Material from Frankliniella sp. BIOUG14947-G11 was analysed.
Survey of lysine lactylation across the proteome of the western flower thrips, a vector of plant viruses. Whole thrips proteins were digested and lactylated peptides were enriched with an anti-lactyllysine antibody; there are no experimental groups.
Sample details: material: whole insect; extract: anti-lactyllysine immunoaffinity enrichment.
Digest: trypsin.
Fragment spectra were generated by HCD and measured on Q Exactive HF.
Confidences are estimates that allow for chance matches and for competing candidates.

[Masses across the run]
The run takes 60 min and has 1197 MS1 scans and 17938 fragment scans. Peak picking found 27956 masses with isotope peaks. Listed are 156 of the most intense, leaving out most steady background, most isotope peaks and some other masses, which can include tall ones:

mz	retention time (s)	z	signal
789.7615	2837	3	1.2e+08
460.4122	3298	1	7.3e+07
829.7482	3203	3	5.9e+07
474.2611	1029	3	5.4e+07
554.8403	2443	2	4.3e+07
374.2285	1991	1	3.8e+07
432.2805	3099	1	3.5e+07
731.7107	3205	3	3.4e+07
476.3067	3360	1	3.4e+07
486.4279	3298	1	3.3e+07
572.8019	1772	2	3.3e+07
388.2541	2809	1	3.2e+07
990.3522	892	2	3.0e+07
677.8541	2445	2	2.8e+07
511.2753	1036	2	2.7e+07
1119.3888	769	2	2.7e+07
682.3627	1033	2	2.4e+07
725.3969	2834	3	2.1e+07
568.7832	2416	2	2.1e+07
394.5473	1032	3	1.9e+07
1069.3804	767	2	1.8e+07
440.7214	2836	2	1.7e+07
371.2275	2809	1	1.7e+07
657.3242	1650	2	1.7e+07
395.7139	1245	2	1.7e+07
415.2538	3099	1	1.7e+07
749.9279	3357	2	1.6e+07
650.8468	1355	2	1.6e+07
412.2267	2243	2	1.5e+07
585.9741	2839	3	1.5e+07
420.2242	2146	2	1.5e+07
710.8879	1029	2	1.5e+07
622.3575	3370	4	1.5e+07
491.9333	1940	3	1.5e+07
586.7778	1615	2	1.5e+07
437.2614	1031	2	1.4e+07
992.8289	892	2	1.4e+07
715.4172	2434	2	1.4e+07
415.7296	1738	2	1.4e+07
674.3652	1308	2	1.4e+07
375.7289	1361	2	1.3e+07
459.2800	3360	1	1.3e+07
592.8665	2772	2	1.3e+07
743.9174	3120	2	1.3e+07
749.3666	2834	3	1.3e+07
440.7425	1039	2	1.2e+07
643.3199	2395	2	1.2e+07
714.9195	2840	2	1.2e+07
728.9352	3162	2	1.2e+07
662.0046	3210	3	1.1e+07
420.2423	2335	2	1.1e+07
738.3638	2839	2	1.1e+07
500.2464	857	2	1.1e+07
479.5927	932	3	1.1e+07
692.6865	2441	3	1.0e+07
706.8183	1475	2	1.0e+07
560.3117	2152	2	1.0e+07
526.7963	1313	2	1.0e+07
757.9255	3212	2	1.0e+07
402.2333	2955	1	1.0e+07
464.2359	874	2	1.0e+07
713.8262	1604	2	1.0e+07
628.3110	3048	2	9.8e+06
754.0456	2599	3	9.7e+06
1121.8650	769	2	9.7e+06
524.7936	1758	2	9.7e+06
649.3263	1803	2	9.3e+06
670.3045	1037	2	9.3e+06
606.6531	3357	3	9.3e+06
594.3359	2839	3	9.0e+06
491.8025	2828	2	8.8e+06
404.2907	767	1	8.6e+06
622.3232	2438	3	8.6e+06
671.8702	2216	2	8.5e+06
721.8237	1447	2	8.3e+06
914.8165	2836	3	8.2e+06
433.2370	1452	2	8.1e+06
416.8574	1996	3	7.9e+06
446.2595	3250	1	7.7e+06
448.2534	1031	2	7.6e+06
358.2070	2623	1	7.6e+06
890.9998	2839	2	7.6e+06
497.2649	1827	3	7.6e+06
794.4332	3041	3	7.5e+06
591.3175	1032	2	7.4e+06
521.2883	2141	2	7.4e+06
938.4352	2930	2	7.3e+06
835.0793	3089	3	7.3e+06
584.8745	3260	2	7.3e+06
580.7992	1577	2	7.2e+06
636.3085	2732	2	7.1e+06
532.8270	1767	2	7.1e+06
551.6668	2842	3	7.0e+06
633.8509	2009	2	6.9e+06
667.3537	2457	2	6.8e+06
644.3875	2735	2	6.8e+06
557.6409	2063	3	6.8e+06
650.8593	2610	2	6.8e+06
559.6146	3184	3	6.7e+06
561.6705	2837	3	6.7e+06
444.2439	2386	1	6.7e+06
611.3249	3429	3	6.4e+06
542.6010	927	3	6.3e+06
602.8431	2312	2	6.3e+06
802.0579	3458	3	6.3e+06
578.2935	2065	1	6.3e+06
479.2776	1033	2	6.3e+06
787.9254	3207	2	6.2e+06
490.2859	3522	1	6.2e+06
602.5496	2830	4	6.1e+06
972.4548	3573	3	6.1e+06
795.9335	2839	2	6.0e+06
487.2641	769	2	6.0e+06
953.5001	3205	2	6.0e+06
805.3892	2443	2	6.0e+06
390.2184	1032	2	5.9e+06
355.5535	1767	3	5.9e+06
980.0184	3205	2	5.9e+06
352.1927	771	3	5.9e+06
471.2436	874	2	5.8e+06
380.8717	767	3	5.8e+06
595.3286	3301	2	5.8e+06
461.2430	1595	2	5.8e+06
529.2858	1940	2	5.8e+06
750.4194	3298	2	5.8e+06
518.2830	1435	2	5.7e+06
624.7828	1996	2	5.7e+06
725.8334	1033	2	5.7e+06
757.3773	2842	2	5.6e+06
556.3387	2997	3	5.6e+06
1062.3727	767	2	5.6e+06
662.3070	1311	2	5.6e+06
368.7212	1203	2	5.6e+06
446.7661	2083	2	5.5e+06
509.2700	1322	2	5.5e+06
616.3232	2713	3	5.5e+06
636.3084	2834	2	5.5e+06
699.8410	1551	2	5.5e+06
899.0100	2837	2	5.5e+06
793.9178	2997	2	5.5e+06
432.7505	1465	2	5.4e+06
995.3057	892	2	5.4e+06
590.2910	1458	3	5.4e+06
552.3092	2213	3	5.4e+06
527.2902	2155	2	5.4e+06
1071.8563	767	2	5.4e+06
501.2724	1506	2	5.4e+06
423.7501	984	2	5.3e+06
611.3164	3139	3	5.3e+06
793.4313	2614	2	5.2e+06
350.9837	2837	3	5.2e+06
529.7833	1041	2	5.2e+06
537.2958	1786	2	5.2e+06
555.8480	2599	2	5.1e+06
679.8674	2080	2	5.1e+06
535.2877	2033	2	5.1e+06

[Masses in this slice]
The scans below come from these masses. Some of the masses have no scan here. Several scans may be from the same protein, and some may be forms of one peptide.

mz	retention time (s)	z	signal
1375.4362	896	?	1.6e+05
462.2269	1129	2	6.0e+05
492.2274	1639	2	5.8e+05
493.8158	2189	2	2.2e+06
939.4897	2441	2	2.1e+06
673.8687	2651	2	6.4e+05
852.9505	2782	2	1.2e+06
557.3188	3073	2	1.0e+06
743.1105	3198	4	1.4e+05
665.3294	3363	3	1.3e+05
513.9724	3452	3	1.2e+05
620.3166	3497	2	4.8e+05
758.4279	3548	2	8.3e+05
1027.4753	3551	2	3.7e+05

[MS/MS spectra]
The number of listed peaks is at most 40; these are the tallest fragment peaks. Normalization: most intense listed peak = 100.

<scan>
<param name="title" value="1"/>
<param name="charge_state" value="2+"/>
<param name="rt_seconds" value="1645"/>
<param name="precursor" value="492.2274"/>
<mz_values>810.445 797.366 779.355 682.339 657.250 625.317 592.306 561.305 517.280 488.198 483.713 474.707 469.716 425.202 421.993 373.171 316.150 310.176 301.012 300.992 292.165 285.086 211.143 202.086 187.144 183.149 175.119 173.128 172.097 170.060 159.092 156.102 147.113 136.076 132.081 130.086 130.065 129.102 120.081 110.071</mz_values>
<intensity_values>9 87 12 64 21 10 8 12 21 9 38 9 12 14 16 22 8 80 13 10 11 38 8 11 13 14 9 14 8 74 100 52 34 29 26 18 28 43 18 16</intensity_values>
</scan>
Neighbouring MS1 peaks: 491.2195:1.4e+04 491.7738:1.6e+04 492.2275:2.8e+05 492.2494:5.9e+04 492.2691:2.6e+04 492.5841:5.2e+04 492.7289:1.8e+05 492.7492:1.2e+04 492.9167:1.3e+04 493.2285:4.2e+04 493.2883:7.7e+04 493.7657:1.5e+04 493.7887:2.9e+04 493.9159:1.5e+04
What each peak is:
147.113,y1 +K
310.176,y2 +Y
425.202,y3 +D
625.317,y4 +K(lac)
682.339,y5 +G
797.366,y6 +D
129.102,y1-H2O
130.086,y1-NH3
292.165,y2-H2O
779.355,y6-H2O
657.250,b5-NH3
483.713,parent-NH3²⁺
316.150,internal-K(lac)D
373.171,internal-DGK(lac)
488.198,internal-DGK(lac)D
136.076,Imm-Y
159.092,Imm-W
Best candidate: WDGK(lac)DYK, probability 90%
From: Aconitate hydratase, mitochondrial (LOC113212980, A0A6J1T3X7, Frankliniella occidentalis)

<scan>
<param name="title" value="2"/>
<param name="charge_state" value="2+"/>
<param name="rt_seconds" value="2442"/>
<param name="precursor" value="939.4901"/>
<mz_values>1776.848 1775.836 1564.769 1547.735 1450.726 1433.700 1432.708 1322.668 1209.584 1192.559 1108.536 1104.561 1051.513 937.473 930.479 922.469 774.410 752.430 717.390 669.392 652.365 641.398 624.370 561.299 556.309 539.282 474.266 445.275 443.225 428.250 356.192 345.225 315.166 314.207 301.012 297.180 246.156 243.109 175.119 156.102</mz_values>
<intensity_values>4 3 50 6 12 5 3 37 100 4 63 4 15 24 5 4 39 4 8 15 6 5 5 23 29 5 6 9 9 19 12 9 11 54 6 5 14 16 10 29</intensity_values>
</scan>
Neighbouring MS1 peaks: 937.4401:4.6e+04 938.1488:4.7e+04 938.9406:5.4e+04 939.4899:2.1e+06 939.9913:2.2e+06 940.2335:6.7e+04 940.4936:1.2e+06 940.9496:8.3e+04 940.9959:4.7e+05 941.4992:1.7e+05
What each peak is:
175.119,y1 +R
246.156,y2 +A
345.225,y3 +V
474.266,y4 +E
561.299,y5 +S
717.390,y7 +GV
774.410,y8 +G
937.473,y9 +Y
1051.513,y10 +N
1108.536,y11 +G
1209.584,y12 +T
1322.668,y13 +L
1450.726,y14 +Q
1564.769,y15 +N
314.207,b2 +IK(lac)
428.250,b3 +N
556.309,b4 +Q
669.392,b5 +L
1104.561,b9
1192.559,y12-NH3
1432.708,y14-H2O
1433.700,y14-NH3
1547.735,y15-NH3
297.180,b2-NH3
539.282,b4-NH3
652.365,b5-NH3
752.430,b6-H2O
641.398,a5
930.479,parent-H2O²⁺
243.109,internal-NQ
315.166,internal-K(lac)N
356.192,internal-NQL
443.225,internal-K(lac)NQ
Best candidate: IK(lac)NQLTGNYGGVSEVAR, probability 90%
From: Aconitate hydratase, mitochondrial (LOC113212980, A0A6J1T3X7, Frankliniella occidentalis)

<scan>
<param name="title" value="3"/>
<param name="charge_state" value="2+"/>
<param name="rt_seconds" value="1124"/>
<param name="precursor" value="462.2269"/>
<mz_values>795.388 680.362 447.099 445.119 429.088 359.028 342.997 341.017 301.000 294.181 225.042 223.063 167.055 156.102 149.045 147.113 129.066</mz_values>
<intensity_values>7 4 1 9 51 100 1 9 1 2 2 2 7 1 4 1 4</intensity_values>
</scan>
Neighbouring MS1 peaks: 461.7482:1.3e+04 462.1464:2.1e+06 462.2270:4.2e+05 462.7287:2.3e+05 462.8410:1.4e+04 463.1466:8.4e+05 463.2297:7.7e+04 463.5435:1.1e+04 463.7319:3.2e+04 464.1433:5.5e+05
What each peak is:
147.113,y1 +K
294.181,y2 +F
680.362,y5 +GK(lac)E
795.388,y6 +D
129.066,b2 +GA
Best candidate: GADGK(lac)EFK, probability 40%; something else, probability 60%
From: Aconitate hydratase, mitochondrial (LOC113212980, A0A6J1T3X7, Frankliniella occidentalis), if the peptide is right

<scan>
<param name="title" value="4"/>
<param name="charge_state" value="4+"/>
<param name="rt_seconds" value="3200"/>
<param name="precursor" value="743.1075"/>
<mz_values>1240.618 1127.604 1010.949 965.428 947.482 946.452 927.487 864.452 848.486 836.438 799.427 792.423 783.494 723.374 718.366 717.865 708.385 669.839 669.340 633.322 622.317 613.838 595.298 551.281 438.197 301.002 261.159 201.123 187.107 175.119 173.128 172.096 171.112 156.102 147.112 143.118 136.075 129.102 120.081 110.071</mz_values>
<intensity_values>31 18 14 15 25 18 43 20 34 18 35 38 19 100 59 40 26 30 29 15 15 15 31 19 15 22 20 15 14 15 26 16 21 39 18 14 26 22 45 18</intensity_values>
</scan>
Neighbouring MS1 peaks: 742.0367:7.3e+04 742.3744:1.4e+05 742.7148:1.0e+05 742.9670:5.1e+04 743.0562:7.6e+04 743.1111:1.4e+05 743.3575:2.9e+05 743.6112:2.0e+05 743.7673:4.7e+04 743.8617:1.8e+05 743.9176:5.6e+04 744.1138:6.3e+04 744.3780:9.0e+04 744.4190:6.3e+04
What each peak is:
175.119,y1 +R
595.298,y4 +SWF
708.385,y5 +I
836.438,y6 +Q
946.452,y15²⁺
965.428,b8
1010.949,b17²⁺
110.071,Imm-H
120.081,Imm-F
Best candidate: HPDGK(lac)TEQITLNHTM(ox)NDLQISWFR, probability 30%; something else, probability 70%
From: Aconitate hydratase, mitochondrial (LOC113212980, A0A6J1T3X7, Frankliniella occidentalis), if the peptide is right

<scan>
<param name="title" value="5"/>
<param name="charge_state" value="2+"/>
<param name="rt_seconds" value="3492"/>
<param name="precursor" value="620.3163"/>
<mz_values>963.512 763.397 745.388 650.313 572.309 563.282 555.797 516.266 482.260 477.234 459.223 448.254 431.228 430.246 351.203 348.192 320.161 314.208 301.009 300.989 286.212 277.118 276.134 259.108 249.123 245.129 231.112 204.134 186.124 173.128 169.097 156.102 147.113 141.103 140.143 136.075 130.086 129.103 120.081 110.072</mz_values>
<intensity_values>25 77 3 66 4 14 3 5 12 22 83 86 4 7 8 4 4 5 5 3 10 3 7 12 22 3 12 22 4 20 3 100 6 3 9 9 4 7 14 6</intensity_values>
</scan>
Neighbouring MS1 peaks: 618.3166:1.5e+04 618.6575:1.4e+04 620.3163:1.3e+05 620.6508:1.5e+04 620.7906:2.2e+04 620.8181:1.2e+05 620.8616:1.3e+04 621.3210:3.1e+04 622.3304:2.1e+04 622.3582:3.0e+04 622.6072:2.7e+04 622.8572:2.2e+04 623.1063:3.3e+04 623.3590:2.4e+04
What each peak is:
147.113,y1 +K
204.134,y2 +G
351.203,y3 +F
448.254,y4 +P
563.282,y5 +D
650.313,y6 +S
763.397,y7 +L
963.512,y8 +K(lac)
482.260,y8²⁺
555.797,y9²⁺ +F
277.118,b2 +EF
477.234,b3 +K(lac)
129.103,y1-H2O
130.086,y1-NH3
186.124,y2-H2O
430.246,y4-H2O
431.228,y4-NH3
745.388,y7-H2O
259.108,b2-H2O
459.223,b3-H2O
572.309,b4-H2O
249.123,a2
245.129,internal-PF
286.212,internal-K(lac)L-CO
314.208,internal-K(lac)L
348.192,internal-FK(lac)
516.266,internal-K(lac)LSD
120.081,Imm-F
Best candidate: EFK(lac)LSDPFGK, probability 90%
From: Aconitate hydratase, mitochondrial (LOC113212980, A0A6J1T3X7, Frankliniella occidentalis)

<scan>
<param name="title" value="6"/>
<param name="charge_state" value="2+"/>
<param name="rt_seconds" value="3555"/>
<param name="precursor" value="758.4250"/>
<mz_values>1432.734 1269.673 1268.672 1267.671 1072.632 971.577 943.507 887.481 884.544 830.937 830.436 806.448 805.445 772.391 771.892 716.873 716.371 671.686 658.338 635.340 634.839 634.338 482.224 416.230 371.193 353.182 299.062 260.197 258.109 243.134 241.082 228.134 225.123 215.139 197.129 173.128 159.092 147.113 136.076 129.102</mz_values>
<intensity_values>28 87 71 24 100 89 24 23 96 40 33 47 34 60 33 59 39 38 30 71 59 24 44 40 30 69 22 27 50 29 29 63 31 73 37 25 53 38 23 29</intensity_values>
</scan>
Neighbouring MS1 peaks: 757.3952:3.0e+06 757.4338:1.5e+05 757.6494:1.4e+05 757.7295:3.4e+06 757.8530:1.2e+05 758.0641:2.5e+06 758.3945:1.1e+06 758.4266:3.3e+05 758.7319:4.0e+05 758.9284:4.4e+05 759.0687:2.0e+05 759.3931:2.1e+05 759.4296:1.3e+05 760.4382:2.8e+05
What each peak is:
147.113,y1 +K
260.197,y2 +L
884.544,y7
971.577,y8 +S
1072.632,y9 +T
129.102,y1-H2O
173.128,a2
159.092,Imm-W
Best candidate: LSGWTSPK(lac)DVILK, probability 40%; something else, probability 60%
From: Aconitate hydratase, mitochondrial (LOC113212980, A0A6J1T3X7, Frankliniella occidentalis), if the peptide is right

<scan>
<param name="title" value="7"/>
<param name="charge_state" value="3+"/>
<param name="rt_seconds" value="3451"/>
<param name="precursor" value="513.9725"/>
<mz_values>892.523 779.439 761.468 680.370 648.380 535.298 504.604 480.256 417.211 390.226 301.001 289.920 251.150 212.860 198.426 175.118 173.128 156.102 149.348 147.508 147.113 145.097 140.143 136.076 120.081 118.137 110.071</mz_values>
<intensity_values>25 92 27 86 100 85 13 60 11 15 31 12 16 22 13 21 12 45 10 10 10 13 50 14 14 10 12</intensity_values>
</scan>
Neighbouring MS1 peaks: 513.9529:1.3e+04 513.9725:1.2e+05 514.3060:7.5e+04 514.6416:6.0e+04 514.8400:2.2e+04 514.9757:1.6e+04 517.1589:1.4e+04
What each peak is:
175.118,y1 +R
480.256,y4 +SFA
680.370,y5 +K(lac)
779.439,y6 +V
390.226,y6²⁺
892.523,y7 +I
251.150,b2 +HL
535.298,b6
648.380,b7 +I
761.468,b8 +I
110.071,Imm-H
120.081,Imm-F
Best candidate: HLGGVAIIVK(lac)SFAR, probability 90%
From: Aconitate hydratase, mitochondrial (LOC113212980, A0A6J1T3X7, Frankliniella occidentalis)

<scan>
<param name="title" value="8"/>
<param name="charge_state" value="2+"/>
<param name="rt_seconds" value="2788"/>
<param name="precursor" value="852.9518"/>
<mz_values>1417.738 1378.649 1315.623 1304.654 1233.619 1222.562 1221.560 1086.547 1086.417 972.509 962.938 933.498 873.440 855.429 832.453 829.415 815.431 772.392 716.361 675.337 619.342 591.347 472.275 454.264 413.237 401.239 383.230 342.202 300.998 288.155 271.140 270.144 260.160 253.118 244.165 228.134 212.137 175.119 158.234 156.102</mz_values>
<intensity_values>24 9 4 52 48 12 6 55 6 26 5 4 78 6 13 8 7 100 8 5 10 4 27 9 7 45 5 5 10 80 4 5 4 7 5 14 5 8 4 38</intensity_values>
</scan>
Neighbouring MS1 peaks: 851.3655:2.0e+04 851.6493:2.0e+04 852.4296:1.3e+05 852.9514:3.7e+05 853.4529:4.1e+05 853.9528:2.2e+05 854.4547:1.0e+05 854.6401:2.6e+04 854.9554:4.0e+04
What each peak is:
175.119,y1 +R
675.337,y6
772.392,y7 +P
873.440,y8 +T
972.509,y9 +V
1086.547,y10 +N
1233.619,y11 +F
1304.654,y12 +A
1417.738,y13 +I
288.155,b2 +SK(lac)
401.239,b3 +I
472.275,b4 +A
619.342,b5 +F
832.453,b7 +NV
933.498,b8 +T
716.361,b13²⁺
855.429,y8-H2O
270.144,b2-H2O
383.230,b3-H2O
454.264,b4-H2O
815.431,b7-NH3
260.160,a2
591.347,a5
228.134,internal-QV
Best candidate: SK(lac)IAFNVTPGSEQVR, probability 90%
From: Aconitate hydratase, mitochondrial (LOC113212980, A0A6J1T3X7, Frankliniella occidentalis)

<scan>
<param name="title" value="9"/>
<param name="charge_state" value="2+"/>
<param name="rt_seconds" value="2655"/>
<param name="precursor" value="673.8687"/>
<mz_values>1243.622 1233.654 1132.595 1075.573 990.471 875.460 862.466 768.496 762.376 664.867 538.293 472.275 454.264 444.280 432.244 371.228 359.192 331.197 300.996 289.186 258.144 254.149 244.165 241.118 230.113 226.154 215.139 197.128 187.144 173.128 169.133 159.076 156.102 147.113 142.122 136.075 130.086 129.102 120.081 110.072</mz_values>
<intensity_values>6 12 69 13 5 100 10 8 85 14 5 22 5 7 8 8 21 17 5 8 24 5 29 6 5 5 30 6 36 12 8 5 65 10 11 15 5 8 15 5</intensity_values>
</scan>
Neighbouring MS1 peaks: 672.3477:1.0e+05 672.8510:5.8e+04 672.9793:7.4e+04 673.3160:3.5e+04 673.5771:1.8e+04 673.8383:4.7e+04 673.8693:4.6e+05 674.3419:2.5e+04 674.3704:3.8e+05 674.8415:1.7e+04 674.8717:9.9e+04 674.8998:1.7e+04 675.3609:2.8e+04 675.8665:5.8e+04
What each peak is:
147.113,y1 +K
244.165,y2 +P
331.197,y3 +S
432.244,y4 +T
762.376,y7 +SGW
875.460,y8 +L
1075.573,y9 +K(lac)
538.293,y9²⁺
1132.595,y10 +G
1233.654,y11 +T
215.139,b2 +LT
472.275,b4 +GK(lac)
129.102,y1-H2O
130.086,y1-NH3
226.154,y2-H2O
197.128,b2-H2O
254.149,b3-H2O
454.264,b4-H2O
187.144,a2
444.280,a4
664.867,parent-H2O²⁺
159.076,internal-TG
258.144,internal-GK(lac)
359.192,internal-TGK(lac)
371.228,internal-GK(lac)L
Best candidate: LTGK(lac)LSGWTSPK, probability 90%
From: Aconitate hydratase, mitochondrial (LOC113212980, A0A6J1T3X7, Frankliniella occidentalis)

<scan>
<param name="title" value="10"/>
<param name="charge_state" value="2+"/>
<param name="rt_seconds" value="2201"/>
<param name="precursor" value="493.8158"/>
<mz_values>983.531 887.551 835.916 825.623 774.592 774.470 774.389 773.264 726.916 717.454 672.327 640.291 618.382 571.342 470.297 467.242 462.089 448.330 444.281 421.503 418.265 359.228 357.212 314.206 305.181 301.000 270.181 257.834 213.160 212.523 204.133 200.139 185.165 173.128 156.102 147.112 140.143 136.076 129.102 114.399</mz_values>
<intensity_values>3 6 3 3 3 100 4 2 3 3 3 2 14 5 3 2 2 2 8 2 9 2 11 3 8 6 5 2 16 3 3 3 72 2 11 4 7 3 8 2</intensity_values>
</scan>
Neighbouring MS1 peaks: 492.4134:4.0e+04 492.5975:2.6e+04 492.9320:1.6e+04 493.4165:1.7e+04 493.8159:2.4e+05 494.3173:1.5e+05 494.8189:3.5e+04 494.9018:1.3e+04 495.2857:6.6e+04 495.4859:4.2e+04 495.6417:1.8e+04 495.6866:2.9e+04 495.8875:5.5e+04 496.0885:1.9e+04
What each peak is:
147.112,y1 +K
204.133,y2 +G
305.181,y3 +T
418.265,y4 +L
618.382,y5 +K(lac)
717.454,y6 +V
359.228,y6²⁺
774.470,y7 +G
887.551,y8 +I
444.281,y8²⁺
213.160,b2 +VI
270.181,b3 +G
129.102,y1-H2O
185.165,a2
314.206,internal-K(lac)L
357.212,internal-GVK(lac)
470.297,internal-IGVK(lac)
Best candidate: VIGVK(lac)LTGK, probability 90%
From: Aconitate hydratase, mitochondrial (LOC113212980, A0A6J1T3X7, Frankliniella occidentalis)

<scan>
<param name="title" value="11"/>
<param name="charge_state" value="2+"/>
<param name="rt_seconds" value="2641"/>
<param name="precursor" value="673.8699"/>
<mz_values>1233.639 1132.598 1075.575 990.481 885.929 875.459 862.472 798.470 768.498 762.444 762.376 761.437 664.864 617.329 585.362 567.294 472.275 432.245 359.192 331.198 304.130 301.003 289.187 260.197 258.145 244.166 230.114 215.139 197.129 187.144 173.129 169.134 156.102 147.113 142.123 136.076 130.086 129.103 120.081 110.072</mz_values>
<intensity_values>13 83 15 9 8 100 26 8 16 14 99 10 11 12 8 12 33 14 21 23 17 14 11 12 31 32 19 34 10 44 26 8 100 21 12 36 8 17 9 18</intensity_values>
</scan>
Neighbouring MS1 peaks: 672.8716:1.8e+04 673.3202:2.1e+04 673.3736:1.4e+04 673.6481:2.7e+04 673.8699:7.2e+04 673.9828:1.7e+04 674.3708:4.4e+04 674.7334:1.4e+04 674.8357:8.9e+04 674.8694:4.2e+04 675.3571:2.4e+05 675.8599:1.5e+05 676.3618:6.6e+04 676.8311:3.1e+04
Same precursor as scan 9 and at about the same time. The peaks in common include scan 9's y2, y3, y4, y7, y8, y9, y10 and y11.
What each peak is:
147.113,y1 +K
244.166,y2 +P
331.198,y3 +S
432.245,y4 +T
762.376,y7 +SGW
875.459,y8 +L
1075.575,y9 +K(lac)
1132.598,y10 +G
1233.639,y11 +T
617.329,y11²⁺
215.139,b2 +LT
472.275,b4 +GK(lac)
585.362,b5 +L
129.103,y1-H2O
130.086,y1-NH3
197.129,b2-H2O
187.144,a2
664.864,parent-H2O²⁺
258.145,internal-GK(lac)
359.192,internal-TGK(lac)
Best candidate: LTGK(lac)LSGWTSPK, probability 90%
From: Aconitate hydratase, mitochondrial (LOC113212980, A0A6J1T3X7, Frankliniella occidentalis)

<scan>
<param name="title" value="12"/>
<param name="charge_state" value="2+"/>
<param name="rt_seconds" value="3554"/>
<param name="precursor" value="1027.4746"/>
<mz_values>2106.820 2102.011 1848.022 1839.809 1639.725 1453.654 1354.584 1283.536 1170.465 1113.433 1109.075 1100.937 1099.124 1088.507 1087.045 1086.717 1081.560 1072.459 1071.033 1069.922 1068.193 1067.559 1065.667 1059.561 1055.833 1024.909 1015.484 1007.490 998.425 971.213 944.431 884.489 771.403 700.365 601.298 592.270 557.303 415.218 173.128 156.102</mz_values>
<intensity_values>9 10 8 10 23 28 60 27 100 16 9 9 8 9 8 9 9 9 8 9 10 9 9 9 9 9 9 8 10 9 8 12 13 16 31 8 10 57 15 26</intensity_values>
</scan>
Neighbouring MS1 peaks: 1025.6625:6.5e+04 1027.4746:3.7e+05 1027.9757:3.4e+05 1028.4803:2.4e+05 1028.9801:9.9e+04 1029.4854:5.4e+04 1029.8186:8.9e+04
What each peak is:
592.270,y6
998.425,y9 +ENY
1113.433,y10 +D
1170.465,y11 +G
1283.536,y12 +I
1354.584,y13 +A
1453.654,y14 +V
1639.725,y15 +W
415.218,b3 +DVK(lac)
601.298,b4 +W
700.365,b5 +V
771.403,b6 +A
884.489,b7 +I
Best candidate: DVK(lac)WVAIGDENYGEGSSR, probability 40%; something else, probability 60%
From: Aconitate hydratase, mitochondrial (LOC113212980, A0A6J1T3X7, Frankliniella occidentalis), if the peptide is right

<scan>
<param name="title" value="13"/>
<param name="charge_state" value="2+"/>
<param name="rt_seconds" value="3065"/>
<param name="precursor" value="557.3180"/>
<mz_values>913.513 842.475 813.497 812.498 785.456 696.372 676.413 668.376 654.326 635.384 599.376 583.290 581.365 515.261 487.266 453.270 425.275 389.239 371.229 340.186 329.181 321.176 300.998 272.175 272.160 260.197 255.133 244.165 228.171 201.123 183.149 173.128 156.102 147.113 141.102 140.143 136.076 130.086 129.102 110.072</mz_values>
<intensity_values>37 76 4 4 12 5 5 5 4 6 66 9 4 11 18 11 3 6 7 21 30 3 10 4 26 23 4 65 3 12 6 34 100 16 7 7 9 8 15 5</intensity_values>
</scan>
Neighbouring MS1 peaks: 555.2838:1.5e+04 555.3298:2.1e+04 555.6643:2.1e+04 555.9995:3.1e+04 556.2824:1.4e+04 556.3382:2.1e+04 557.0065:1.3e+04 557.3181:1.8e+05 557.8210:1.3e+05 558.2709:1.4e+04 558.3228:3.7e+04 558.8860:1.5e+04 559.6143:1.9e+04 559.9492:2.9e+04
What each peak is:
147.113,y1 +K
260.197,y2 +I
389.239,y3 +E
599.376,y5 +PL
785.456,y6 +W
842.475,y7 +G
913.513,y8 +A
272.160,b2 +K(lac)A
329.181,b3 +G
515.261,b4 +W
129.102,y1-H2O
130.086,y1-NH3
371.229,y3-H2O
581.365,y5-H2O
255.133,b2-NH3
173.128,a1
244.165,a2
487.266,a4
340.186,internal-PLE
453.270,internal-PLEI
Best candidate: K(lac)AGWPLEIK, probability 90%
From: Aconitate hydratase, mitochondrial (LOC113212980, A0A6J1T3X7, Frankliniella occidentalis)

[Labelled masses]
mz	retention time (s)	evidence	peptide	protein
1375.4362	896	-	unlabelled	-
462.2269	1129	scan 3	GADGK(lac)EFK (only a guess)	Aconitate hydratase, mitochondrial (A0A6J1T3X7), if the peptide is right
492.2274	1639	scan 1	WDGK(lac)DYK	Aconitate hydratase, mitochondrial (A0A6J1T3X7)
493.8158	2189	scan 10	VIGVK(lac)LTGK	Aconitate hydratase, mitochondrial (A0A6J1T3X7)
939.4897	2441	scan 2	IK(lac)NQLTGNYGGVSEVAR	Aconitate hydratase, mitochondrial (A0A6J1T3X7)
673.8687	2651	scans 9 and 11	LTGK(lac)LSGWTSPK	Aconitate hydratase, mitochondrial (A0A6J1T3X7)
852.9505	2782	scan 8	SK(lac)IAFNVTPGSEQVR	Aconitate hydratase, mitochondrial (A0A6J1T3X7)
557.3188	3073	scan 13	K(lac)AGWPLEIK	Aconitate hydratase, mitochondrial (A0A6J1T3X7)
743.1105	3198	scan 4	HPDGK(lac)TEQITLNHTM(ox)NDLQISWFR (only a guess)	Aconitate hydratase, mitochondrial (A0A6J1T3X7), if the peptide is right
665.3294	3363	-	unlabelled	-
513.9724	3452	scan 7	HLGGVAIIVK(lac)SFAR	Aconitate hydratase, mitochondrial (A0A6J1T3X7)
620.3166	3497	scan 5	EFK(lac)LSDPFGK	Aconitate hydratase, mitochondrial (A0A6J1T3X7)
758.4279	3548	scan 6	LSGWTSPK(lac)DVILK (only a guess)	Aconitate hydratase, mitochondrial (A0A6J1T3X7), if the peptide is right
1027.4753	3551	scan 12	DVK(lac)WVAIGDENYGEGSSR (only a guess)	Aconitate hydratase, mitochondrial (A0A6J1T3X7), if the peptide is right

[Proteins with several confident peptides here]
- Scans 1, 2, 5, 7, 8, 9, 10, 11 and 13: 8 peptides of Aconitate hydratase, mitochondrial (LOC113212980, A0A6J1T3X7, Frankliniella occidentalis). These scans cover residues 233-249, 375-383, 415-429, 526-535, 579-585, 637-653 and 685-698 of its 785 residues. Scans 3, 4, 6 and 12 may belong here too.